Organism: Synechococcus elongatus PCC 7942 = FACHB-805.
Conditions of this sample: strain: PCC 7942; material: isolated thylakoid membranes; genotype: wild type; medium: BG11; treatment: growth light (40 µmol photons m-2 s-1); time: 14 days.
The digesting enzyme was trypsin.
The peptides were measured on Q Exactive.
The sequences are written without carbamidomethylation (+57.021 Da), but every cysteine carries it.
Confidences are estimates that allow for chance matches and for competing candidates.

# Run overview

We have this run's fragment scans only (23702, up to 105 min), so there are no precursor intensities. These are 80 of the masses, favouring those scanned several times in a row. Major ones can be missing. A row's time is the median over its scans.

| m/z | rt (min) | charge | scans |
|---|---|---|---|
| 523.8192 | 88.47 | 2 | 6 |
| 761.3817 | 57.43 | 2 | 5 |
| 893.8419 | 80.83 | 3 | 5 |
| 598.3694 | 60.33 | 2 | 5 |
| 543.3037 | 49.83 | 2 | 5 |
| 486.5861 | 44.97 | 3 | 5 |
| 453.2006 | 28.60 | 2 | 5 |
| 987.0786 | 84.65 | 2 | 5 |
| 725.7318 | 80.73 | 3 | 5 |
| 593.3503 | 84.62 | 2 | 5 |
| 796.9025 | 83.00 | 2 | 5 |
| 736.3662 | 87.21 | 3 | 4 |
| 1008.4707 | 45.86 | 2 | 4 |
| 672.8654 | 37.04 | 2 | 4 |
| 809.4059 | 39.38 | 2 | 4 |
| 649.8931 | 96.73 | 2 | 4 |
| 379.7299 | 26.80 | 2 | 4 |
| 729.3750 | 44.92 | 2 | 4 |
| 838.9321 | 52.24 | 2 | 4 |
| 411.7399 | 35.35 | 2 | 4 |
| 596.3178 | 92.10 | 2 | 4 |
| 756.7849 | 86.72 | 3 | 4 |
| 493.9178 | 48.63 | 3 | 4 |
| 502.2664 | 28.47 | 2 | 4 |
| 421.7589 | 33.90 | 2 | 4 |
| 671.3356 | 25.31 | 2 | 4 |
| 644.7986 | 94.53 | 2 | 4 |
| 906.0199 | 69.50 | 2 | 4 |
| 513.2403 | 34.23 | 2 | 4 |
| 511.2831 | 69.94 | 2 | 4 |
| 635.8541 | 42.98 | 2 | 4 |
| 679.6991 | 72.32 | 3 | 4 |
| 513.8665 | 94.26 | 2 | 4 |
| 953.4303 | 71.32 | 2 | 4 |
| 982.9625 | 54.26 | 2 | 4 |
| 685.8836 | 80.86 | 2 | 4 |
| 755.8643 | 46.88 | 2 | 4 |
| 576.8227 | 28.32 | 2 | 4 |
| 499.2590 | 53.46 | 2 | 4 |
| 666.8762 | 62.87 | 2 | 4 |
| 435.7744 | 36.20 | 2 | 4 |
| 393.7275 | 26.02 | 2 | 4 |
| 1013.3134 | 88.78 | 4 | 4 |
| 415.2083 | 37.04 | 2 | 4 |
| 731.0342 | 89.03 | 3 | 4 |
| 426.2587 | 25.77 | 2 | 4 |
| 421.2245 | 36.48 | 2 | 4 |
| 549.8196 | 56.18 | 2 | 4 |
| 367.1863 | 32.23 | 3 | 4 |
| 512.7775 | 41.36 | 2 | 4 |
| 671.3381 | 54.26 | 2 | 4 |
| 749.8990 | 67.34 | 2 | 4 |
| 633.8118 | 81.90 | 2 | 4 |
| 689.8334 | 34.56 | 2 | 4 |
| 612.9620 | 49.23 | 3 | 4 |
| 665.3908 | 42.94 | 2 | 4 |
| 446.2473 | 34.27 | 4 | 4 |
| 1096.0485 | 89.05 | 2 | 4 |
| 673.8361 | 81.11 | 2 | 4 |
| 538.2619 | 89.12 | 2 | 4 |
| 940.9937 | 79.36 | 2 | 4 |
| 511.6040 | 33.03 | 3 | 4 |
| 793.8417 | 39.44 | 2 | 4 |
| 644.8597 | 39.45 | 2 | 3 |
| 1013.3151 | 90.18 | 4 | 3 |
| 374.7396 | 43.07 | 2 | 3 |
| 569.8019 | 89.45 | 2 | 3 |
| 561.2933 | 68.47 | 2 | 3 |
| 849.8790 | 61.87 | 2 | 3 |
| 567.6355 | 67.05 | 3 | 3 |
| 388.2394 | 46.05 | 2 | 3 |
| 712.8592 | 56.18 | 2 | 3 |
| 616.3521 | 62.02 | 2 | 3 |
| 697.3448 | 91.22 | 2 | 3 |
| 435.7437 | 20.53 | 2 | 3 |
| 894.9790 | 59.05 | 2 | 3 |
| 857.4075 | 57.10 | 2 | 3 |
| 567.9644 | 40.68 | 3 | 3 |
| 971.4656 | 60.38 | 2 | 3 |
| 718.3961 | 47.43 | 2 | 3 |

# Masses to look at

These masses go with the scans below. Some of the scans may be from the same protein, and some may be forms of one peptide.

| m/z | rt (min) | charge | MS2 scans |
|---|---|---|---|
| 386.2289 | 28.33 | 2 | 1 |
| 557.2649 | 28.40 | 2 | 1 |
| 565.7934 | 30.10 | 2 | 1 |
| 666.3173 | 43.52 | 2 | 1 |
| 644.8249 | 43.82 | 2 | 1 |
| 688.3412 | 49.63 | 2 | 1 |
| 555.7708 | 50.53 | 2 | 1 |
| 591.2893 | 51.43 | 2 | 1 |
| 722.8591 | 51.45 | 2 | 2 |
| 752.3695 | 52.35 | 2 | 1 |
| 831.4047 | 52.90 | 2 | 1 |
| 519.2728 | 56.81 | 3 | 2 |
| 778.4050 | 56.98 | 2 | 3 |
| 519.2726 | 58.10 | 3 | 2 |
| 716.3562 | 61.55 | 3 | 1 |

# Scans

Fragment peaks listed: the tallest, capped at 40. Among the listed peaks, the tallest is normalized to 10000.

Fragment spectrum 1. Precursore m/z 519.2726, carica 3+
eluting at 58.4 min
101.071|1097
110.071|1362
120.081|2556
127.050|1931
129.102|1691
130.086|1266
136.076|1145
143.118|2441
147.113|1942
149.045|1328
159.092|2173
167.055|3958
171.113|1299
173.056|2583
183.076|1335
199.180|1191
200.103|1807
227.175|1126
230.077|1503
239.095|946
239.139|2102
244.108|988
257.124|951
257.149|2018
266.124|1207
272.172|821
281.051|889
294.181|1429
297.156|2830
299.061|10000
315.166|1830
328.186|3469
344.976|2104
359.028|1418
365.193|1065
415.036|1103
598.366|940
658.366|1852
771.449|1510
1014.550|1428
ID: GDGIAQGWLGHAVFK 99%
From: Photosystem II CP47 reaction center protein (psbB, P31094)
Assignments:
mz,ion
101.071,Imm-Q
110.071,Imm-H
120.081,Imm-F
129.102,y(1)-18
130.086,y(1)-17
147.113,y(1)
159.092,Imm-W
173.056,b(2)
230.077,b(3)
257.124,int(AQG)
266.124,int(GHA)
294.181,y(2)
365.193,int(GHAV)
658.366,y(6)
771.449,y(7)
1014.550,y(9)

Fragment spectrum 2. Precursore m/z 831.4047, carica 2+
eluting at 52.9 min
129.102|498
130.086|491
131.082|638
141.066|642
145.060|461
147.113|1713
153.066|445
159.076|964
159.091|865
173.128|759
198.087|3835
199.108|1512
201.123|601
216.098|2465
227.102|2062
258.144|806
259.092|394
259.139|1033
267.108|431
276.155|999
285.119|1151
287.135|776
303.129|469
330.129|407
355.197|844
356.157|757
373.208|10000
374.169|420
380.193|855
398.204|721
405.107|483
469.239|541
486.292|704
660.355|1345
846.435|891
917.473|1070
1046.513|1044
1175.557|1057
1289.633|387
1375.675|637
ID: ASGASLEEAWSSIPEK 99%
From: Photosystem II CP47 reaction center protein (psbB, P31094)
Assignments:
mz,ion
129.102,y(1)-18
130.086,y(1)-17
131.082,a(2)
141.066,b(2)-18
145.060,int(SG)
147.113,y(1)
159.076,b(2)
159.091,Imm-W
173.128,int(SL-28)
198.087,b(3)-18
199.108,int(PE-28)
201.123,int(SL)
216.098,b(3)
227.102,int(PE)
258.144,y(2)-18
259.092,int(EE)
259.139,a(4)
276.155,y(2)
287.135,b(4)
303.129,int(SGAS)
330.129,int(EEA)
355.197,y(3)-18
356.157,b(5)-18
373.208,y(3)
374.169,b(5)
469.239,b(6)-18
486.292,y(4)
660.355,y(6)
846.435,y(7)
917.473,y(8)
1046.513,y(9)
1175.557,y(10)
1375.675,y(12)

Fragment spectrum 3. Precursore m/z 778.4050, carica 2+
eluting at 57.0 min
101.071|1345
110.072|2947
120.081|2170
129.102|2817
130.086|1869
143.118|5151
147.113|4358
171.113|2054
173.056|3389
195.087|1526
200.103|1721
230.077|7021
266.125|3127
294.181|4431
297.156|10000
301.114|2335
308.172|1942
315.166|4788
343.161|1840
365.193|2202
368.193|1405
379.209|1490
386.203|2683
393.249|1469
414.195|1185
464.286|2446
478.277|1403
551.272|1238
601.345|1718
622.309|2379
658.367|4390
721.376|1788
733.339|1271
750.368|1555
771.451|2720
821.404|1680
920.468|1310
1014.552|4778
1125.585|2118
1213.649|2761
The same neutral mass as scan 1, in a different charge state. Shared peaks include scan 1's b(2), b(3), y(1), y(2), y(6), y(7) and y(9).
ID: GDGIAQGWLGHAVFK 99%
From: Photosystem II CP47 reaction center protein (psbB, P31094)
Assignments:
mz,ion
101.071,Imm-Q
110.072,Imm-H
120.081,Imm-F
129.102,y(1)-18
130.086,y(1)-17
143.118,int(GI-28)
147.113,y(1)
171.113,int(GI)
173.056,b(2)
195.087,int(GH)
200.103,int(AQ)
230.077,b(3)
266.125,int(GHA)
294.181,y(2)
308.172,int(LGH)
315.166,a(4)
343.161,b(4)
365.193,int(GHAV)
379.209,int(LGHA)
386.203,a(5)
393.249,y(3)
414.195,b(5)
464.286,y(4)
601.345,y(5)
658.367,y(6)
771.451,y(7)
1014.552,y(9)
1125.585,y(10)-17
1213.649,y(11)

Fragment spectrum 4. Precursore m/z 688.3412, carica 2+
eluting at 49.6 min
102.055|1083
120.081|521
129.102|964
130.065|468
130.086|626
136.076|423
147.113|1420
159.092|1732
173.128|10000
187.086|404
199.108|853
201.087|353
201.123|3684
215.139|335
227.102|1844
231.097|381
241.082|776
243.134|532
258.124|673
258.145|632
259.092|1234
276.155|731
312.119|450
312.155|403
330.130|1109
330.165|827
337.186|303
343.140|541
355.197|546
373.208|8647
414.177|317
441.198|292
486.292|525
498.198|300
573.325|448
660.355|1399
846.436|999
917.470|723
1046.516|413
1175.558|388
Relative to scan 2, this peptide measures about 286.13 Da lighter. Recurring here: scan 2's y(2), y(3), y(4), y(6), y(7), y(8), y(9) and y(10).
ID: SLEEAWSSIPEK 99%
From: Photosystem II CP47 reaction center protein (psbB, P31094)
Assignments:
mz,ion
102.055,Imm-E
129.102,y(1)-18
130.086,y(1)-17
147.113,y(1)
159.092,Imm-W
173.128,a(2)
199.108,int(PE-28)
201.087,int(EA)
201.123,b(2)
215.139,int(LE-28)
227.102,int(PE)
231.097,int(EE-28)
241.082,int(EE-18)
243.134,int(LE)
258.124,int(AW)
258.145,y(2)-18
259.092,int(EE)
276.155,y(2)
312.119,int(EEA-18)
312.155,b(3)-18
330.130,int(EEA)
330.165,b(3)
355.197,y(3)-18
373.208,y(3)
441.198,b(4)-18
486.292,y(4)
573.325,y(5)
660.355,y(6)
846.436,y(7)
917.470,y(8)
1046.516,y(9)
1175.558,y(10)

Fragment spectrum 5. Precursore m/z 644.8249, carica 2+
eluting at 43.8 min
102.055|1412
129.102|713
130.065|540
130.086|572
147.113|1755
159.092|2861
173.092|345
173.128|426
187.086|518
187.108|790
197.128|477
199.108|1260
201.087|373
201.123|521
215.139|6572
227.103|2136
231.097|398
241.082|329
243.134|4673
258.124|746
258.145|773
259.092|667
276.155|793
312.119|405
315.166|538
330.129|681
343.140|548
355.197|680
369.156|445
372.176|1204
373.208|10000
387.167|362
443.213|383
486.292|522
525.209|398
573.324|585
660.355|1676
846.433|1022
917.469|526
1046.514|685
Against scan 4, this peptide measures about 87.03 Da lighter. Recurring here: scan 4's y(2), y(3), y(4), y(5), y(6), y(7), y(8) and y(9). Moved by the same mass: scan 4's b(3) to 243.134 (b(2) here).
ID: LEEAWSSIPEK 99%
From: Photosystem II CP47 reaction center protein (psbB, P31094)
Assignments:
mz,ion
102.055,Imm-E
129.102,y(1)-18
130.086,y(1)-17
147.113,y(1)
159.092,Imm-W
173.092,int(EA-28)
173.128,int(SI-28)
199.108,int(PE-28)
201.087,int(EA)
201.123,int(SI)
215.139,a(2)
227.103,int(PE)
231.097,int(EE-28)
241.082,int(EE-18)
243.134,b(2)
258.124,int(AW)
258.145,y(2)-18
259.092,int(EE)
276.155,y(2)
312.119,int(EEA-18)
330.129,int(EEA)
355.197,y(3)-18
369.156,int(EAW-18)
372.176,b(3)
373.208,y(3)
387.167,int(EAW)
443.213,b(4)
486.292,y(4)
573.324,y(5)
660.355,y(6)
846.433,y(7)
917.469,y(8)
1046.514,y(9)

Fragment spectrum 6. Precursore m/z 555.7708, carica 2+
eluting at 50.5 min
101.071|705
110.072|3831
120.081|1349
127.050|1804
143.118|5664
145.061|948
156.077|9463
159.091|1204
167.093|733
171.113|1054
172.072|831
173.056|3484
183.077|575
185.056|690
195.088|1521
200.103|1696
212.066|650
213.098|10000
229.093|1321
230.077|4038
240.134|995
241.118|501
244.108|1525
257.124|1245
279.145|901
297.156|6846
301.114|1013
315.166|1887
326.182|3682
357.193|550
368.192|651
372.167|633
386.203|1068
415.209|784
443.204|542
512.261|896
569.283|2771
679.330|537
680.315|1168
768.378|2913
Compared with scan 3, this peptide measures about 445.27 Da lighter. The peaks in common include scan 3's b(2) and b(3). Moved by the same mass: that scan's y(5) to 156.077 (y(1) here), y(6) to 213.098 (y(2) here), y(7) to 326.182 (y(3) here), y(9) to 569.283 (y(5) here), y(11) to 768.378 (y(7) here).
ID: GDGIAQGWLGH 99%
From: Photosystem II CP47 reaction center protein (psbB, P31094)
Assignments:
mz,ion
101.071,Imm-Q
110.072,Imm-H
143.118,int(GI-28)
145.061,a(2)
156.077,y(1)
159.091,Imm-W
171.113,int(GI)
173.056,b(2)
195.088,y(2)-18
200.103,int(AQ)
212.066,b(3)-18
213.098,y(2)
230.077,b(3)
244.108,int(GW)
257.124,int(AQG)
326.182,y(3)
357.193,int(GWL)
372.167,int(QGW)
443.204,int(AQGW)
512.261,y(4)
569.283,y(5)
680.315,y(6)-17
768.378,y(7)

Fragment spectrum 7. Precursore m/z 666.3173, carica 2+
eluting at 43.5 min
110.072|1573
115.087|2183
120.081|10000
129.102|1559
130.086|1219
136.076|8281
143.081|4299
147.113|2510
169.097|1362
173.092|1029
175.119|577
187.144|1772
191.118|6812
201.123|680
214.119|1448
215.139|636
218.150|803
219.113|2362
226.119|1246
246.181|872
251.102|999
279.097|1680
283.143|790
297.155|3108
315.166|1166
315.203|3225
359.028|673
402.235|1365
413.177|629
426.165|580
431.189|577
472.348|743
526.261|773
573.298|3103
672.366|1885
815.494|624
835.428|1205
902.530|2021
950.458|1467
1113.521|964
ID: AFYDYVGNSPAK 99%
From: Photosystem II CP47 reaction center protein (psbB, P31094)
Assignments:
mz,ion
120.081,Imm-F
129.102,y(1)-18
130.086,y(1)-17
136.076,Imm-Y
147.113,y(1)
169.097,int(PA)
191.118,a(2)
201.123,y(2)-17
218.150,y(2)
219.113,b(2)
251.102,int(YD-28)
279.097,int(YD)
315.203,y(3)
402.235,y(4)
426.165,int(FYD)
573.298,y(6)
672.366,y(7)
835.428,y(8)
950.458,y(9)
1113.521,y(10)

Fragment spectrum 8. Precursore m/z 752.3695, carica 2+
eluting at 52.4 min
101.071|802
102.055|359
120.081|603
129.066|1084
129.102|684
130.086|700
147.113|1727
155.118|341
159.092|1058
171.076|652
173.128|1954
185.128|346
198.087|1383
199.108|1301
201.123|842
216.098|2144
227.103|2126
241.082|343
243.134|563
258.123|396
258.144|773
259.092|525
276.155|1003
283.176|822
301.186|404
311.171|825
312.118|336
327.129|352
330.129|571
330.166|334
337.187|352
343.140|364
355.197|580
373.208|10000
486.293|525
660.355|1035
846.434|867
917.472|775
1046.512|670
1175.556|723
Relative to scan 4, the neutral mass is about 128.06 Da heavier. Recurring here: that scan's y(2), y(3), y(4), y(6), y(7), y(8), y(9) and y(10).
ID: GASLEEAWSSIPEK 99%
From: Photosystem II CP47 reaction center protein (psbB, P31094)
Assignments:
mz,ion
101.071,a(2)
102.055,Imm-E
129.066,b(2)
129.102,y(1)-18
130.086,y(1)-17
147.113,y(1)
159.092,Imm-W
173.128,int(SL-28)
198.087,b(3)-18
199.108,int(PE-28)
201.123,int(SL)
216.098,b(3)
227.103,int(PE)
241.082,int(EE-18)
243.134,int(LE)
258.123,int(AW)
258.144,y(2)-18
259.092,int(EE)
276.155,y(2)
311.171,b(4)-18
312.118,int(EEA-18)
330.129,int(EEA)
330.166,int(SLE)
355.197,y(3)-18
373.208,y(3)
486.293,y(4)
660.355,y(6)
846.434,y(7)
917.472,y(8)
1046.512,y(9)
1175.556,y(10)

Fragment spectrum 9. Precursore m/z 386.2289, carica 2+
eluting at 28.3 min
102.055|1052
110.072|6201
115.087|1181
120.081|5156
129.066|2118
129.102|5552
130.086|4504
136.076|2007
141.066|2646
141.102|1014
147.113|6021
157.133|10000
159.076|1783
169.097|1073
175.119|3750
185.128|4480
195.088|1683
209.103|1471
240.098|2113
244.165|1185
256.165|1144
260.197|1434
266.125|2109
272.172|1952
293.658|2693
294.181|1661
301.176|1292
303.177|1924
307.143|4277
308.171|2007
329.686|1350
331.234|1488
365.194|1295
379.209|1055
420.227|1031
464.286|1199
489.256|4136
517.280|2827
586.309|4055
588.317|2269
Relative to scan 3, the neutral mass is about 784.35 Da lighter. Shared peaks include that scan's y(1), y(2) and y(4).
ID: LGHAVFK 99%
From: Photosystem II CP47 reaction center protein (psbB, P31094)
Assignments:
mz,ion
110.072,Imm-H
120.081,Imm-F
129.102,y(1)-18
130.086,y(1)-17
147.113,y(1)
266.125,int(GHA)
294.181,y(2)
301.176,y(5)^2
308.171,b(3)
329.686,y(6)^2
365.194,int(GHAV)
379.209,b(4)
464.286,y(4)

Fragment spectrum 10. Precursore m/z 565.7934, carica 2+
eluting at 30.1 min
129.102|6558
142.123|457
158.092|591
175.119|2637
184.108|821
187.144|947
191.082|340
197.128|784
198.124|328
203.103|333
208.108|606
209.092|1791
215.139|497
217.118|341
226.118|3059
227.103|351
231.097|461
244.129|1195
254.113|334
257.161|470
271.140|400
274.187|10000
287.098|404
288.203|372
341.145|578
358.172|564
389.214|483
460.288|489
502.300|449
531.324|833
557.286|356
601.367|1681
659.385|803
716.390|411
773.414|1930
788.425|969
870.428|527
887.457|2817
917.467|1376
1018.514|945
ID: DKNGDVLDVR 99%
From: Photosystem II CP47 reaction center protein (psbB, P31094)
Assignments:
mz,ion
158.092,y(1)-17
175.119,y(1)
226.118,b(2)-18
227.103,b(2)-17
244.129,b(2)
257.161,y(2)-17
274.187,y(2)
287.098,int(NGD)
341.145,b(3)-17
358.172,b(3)
389.214,y(3)
502.300,y(4)
601.367,y(5)
716.390,y(6)
773.414,y(7)
870.428,y(8)-17
887.457,y(8)

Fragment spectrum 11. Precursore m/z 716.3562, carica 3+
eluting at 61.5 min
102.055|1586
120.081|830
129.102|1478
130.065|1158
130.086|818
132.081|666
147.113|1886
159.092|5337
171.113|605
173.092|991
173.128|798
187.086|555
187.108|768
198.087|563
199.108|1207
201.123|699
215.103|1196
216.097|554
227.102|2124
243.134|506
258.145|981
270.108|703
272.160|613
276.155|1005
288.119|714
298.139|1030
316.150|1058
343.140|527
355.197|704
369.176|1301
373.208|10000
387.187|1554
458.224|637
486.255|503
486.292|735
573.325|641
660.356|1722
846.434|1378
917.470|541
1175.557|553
Against scan 2, the neutral mass is about 485.25 Da heavier. Recurring here: scan 2's y(1), y(2), y(3), y(4), y(6), y(7), y(8) and y(10).
ID: VDTAVASGASLEEAWSSIPEK 99%
From: Photosystem II CP47 reaction center protein (psbB, P31094)
Assignments:
mz,ion
102.055,Imm-E
129.102,y(1)-18
130.086,y(1)-17
147.113,y(1)
159.092,Imm-W
171.113,int(AV)
173.092,int(TA)
173.128,int(SL-28)
187.108,y(3)^2
198.087,int(ASG-18)
199.108,int(PE-28)
201.123,int(SL)
215.103,b(2)
216.097,int(ASG)
227.102,int(PE)
243.134,int(LE)
258.145,y(2)-18
270.108,int(DTA-18)
272.160,int(TAV)
276.155,y(2)
288.119,int(DTA)
298.139,b(3)-18
316.150,b(3)
355.197,y(3)-18
369.176,b(4)-18
373.208,y(3)
387.187,b(4)
486.255,b(5)
486.292,y(4)
573.325,y(5)
660.356,y(6)
846.434,y(7)
917.470,y(8)
1175.557,y(10)

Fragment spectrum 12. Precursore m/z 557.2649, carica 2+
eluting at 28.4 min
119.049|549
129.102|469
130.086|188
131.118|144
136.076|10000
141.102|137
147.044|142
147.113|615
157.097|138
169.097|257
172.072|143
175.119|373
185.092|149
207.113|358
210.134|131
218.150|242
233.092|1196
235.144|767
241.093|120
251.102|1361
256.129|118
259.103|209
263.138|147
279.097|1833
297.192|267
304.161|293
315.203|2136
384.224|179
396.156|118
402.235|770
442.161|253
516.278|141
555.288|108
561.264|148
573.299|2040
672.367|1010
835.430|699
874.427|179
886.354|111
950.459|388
Relative to scan 7, the neutral mass is about 218.10 Da lighter. Shared peaks include scan 7's y(1), y(2), y(3), y(4), y(6), y(7), y(8) and y(9).
ID: YDYVGNSPAK 99%
From: Photosystem II CP47 reaction center protein (psbB, P31094)
Assignments:
mz,ion
129.102,y(1)-18
130.086,y(1)-17
136.076,Imm-Y
141.102,int(PA-28)
147.113,y(1)
157.097,int(VG)
169.097,int(PA)
172.072,int(GN)
185.092,int(SP)
218.150,y(2)
235.144,int(YV-28)
241.093,int(GNS-18)
251.102,a(2)
256.129,int(SPA)
259.103,int(GNS)
263.138,int(YV)
279.097,b(2)
297.192,y(3)-18
315.203,y(3)
384.224,y(4)-18
402.235,y(4)
442.161,b(3)
516.278,y(5)
555.288,y(6)-18
573.299,y(6)
672.367,y(7)
835.430,y(8)
950.459,y(9)

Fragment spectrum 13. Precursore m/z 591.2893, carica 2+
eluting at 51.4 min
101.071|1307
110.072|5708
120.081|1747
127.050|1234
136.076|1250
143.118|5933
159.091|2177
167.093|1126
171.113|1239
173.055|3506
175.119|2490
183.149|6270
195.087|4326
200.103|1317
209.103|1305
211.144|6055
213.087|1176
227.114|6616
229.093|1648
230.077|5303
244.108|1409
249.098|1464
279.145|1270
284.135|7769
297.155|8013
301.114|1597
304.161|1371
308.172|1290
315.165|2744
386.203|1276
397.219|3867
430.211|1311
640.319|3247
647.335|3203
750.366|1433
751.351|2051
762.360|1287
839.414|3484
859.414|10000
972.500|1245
Relative to scan 6, the neutral mass is about 71.04 Da heavier. Recurring here: that scan's b(2) and b(3). Shifted by that mass: scan 6's y(1) to 227.114 (y(2) here), y(2) to 284.135 (y(3) here), y(3) to 397.219 (y(4) here), y(5) to 640.319 (y(6) here), y(7) to 839.414 (y(8) here).
ID: GDGIAQGWLGHA 99%
From: Photosystem II CP47 reaction center protein (psbB, P31094)
Assignments:
mz,ion
101.071,Imm-Q
110.072,Imm-H
159.091,Imm-W
173.055,b(2)
209.103,y(2)-18
227.114,y(2)
230.077,b(3)
284.135,y(3)
308.172,int(LGH)
397.219,y(4)
640.319,y(6)
751.351,y(7)-17
839.414,y(8)

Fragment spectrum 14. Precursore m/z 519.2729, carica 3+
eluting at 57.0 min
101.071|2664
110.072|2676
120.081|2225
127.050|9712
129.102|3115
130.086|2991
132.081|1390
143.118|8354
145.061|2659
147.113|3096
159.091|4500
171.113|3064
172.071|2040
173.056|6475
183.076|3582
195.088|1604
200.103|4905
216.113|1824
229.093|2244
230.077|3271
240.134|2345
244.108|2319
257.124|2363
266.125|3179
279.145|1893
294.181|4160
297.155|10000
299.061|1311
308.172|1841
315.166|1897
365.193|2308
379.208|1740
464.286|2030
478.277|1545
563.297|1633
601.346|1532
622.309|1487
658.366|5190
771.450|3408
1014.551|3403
Same precursor as scan 1. Recurring here: scan 1's b(2), b(3), y(1), y(2), y(6), y(7) and y(9).
ID: GDGIAQGWLGHAVFK 99%
From: Photosystem II CP47 reaction center protein (psbB, P31094)
Assignments:
mz,ion
101.071,Imm-Q
110.072,Imm-H
120.081,Imm-F
129.102,y(1)-18
130.086,y(1)-17
145.061,a(2)
147.113,y(1)
159.091,Imm-W
173.056,b(2)
230.077,b(3)
257.124,int(AQG)
266.125,int(GHA)
294.181,y(2)
308.172,int(LGH)
365.193,int(GHAV)
379.208,int(LGHA)
464.286,y(4)
563.297,y(10)-17^2
601.346,y(5)
658.366,y(6)
771.450,y(7)
1014.551,y(9)

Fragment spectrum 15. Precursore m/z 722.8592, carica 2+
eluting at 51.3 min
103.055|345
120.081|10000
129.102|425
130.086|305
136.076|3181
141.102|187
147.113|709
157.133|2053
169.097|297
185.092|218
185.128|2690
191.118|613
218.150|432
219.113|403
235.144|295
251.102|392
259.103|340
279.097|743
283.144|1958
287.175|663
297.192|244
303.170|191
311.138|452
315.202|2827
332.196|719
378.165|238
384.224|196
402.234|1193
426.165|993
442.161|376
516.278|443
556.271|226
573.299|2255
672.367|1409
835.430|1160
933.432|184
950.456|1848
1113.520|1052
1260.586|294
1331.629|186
Compared with scan 7, this peptide measures about 113.08 Da heavier. The peaks in common include that scan's y(2), y(3), y(4), y(6), y(7), y(8), y(9) and y(10). Shifted by that mass: that scan's b(2) to 332.196 (b(3) here).
ID: LAFYDYVGNSPAK 99%
From: Photosystem II CP47 reaction center protein (psbB, P31094)
Assignments:
mz,ion
120.081,Imm-F
129.102,y(1)-18
130.086,y(1)-17
136.076,Imm-Y
141.102,int(PA-28)
147.113,y(1)
157.133,a(2)
169.097,int(PA)
185.092,int(SP)
185.128,b(2)
191.118,int(AF-28)
218.150,y(2)
219.113,int(AF)
251.102,int(YD-28)
259.103,int(GNS)
279.097,int(YD)
283.144,int(FY-28)
297.192,y(3)-18
311.138,int(FY)
315.202,y(3)
332.196,b(3)
378.165,int(DYV)
384.224,y(4)-18
402.234,y(4)
426.165,int(FYD)
442.161,int(YDY)
516.278,y(5)
556.271,y(6)-17
573.299,y(6)
672.367,y(7)
835.430,y(8)
933.432,y(9)-17
950.456,y(9)
1113.520,y(10)
1260.586,y(11)
1331.629,y(12)

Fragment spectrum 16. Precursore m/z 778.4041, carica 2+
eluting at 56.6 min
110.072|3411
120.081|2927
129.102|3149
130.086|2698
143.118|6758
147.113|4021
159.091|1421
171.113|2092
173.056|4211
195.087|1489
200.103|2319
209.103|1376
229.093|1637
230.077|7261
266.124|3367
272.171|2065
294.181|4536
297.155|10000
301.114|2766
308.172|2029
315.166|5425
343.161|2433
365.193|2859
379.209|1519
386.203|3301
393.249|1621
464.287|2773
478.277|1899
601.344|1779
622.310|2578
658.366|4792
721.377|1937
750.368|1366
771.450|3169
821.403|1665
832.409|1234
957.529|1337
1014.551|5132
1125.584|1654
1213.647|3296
Same precursor as scan 3 and at about the same time. Shared peaks include scan 3's y(2), y(3), y(4), y(5), y(6), y(7), y(9) and y(11).
ID: GDGIAQGWLGHAVFK 99%
From: Photosystem II CP47 reaction center protein (psbB, P31094)
Assignments:
mz,ion
110.072,Imm-H
120.081,Imm-F
129.102,y(1)-18
130.086,y(1)-17
143.118,int(GI-28)
147.113,y(1)
159.091,Imm-W
171.113,int(GI)
173.056,b(2)
195.087,int(GH)
200.103,int(AQ)
209.103,int(HA)
230.077,b(3)
266.124,int(GHA)
294.181,y(2)
308.172,int(LGH)
315.166,a(4)
343.161,b(4)
365.193,int(GHAV)
379.209,int(LGHA)
393.249,y(3)
464.287,y(4)
601.344,y(5)
658.366,y(6)
771.450,y(7)
957.529,y(8)
1014.551,y(9)
1125.584,y(10)-17
1213.647,y(11)

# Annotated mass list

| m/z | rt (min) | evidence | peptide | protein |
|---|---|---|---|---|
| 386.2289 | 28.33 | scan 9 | LGHAVFK | psbB |
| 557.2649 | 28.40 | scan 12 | YDYVGNSPAK | psbB |
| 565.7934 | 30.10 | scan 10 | DKNGDVLDVR | psbB |
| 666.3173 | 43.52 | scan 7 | AFYDYVGNSPAK | psbB |
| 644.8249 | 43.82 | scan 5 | LEEAWSSIPEK | psbB |
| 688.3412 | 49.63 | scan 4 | SLEEAWSSIPEK | psbB |
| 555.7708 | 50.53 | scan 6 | GDGIAQGWLGH | psbB |
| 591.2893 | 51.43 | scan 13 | GDGIAQGWLGHA | psbB |
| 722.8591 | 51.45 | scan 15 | LAFYDYVGNSPAK | psbB |
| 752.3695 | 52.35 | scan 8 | GASLEEAWSSIPEK | psbB |
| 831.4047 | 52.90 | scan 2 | ASGASLEEAWSSIPEK | psbB |
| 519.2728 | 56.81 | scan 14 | GDGIAQGWLGHAVFK | psbB |
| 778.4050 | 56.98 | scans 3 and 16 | GDGIAQGWLGHAVFK | psbB |
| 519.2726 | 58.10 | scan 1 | GDGIAQGWLGHAVFK | psbB |
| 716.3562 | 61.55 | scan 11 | VDTAVASGASLEEAWSSIPEK | psbB |

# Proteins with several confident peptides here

- Scans 1, 2, 3, 4, 5, 6, 7, 8, 9, 10, 11, 12, 13, 14, 15 and 16: 13 peptides of Photosystem II CP47 reaction center protein (psbB, P31094). These scans cover residues 288-321 and 333-357 of its 508 residues.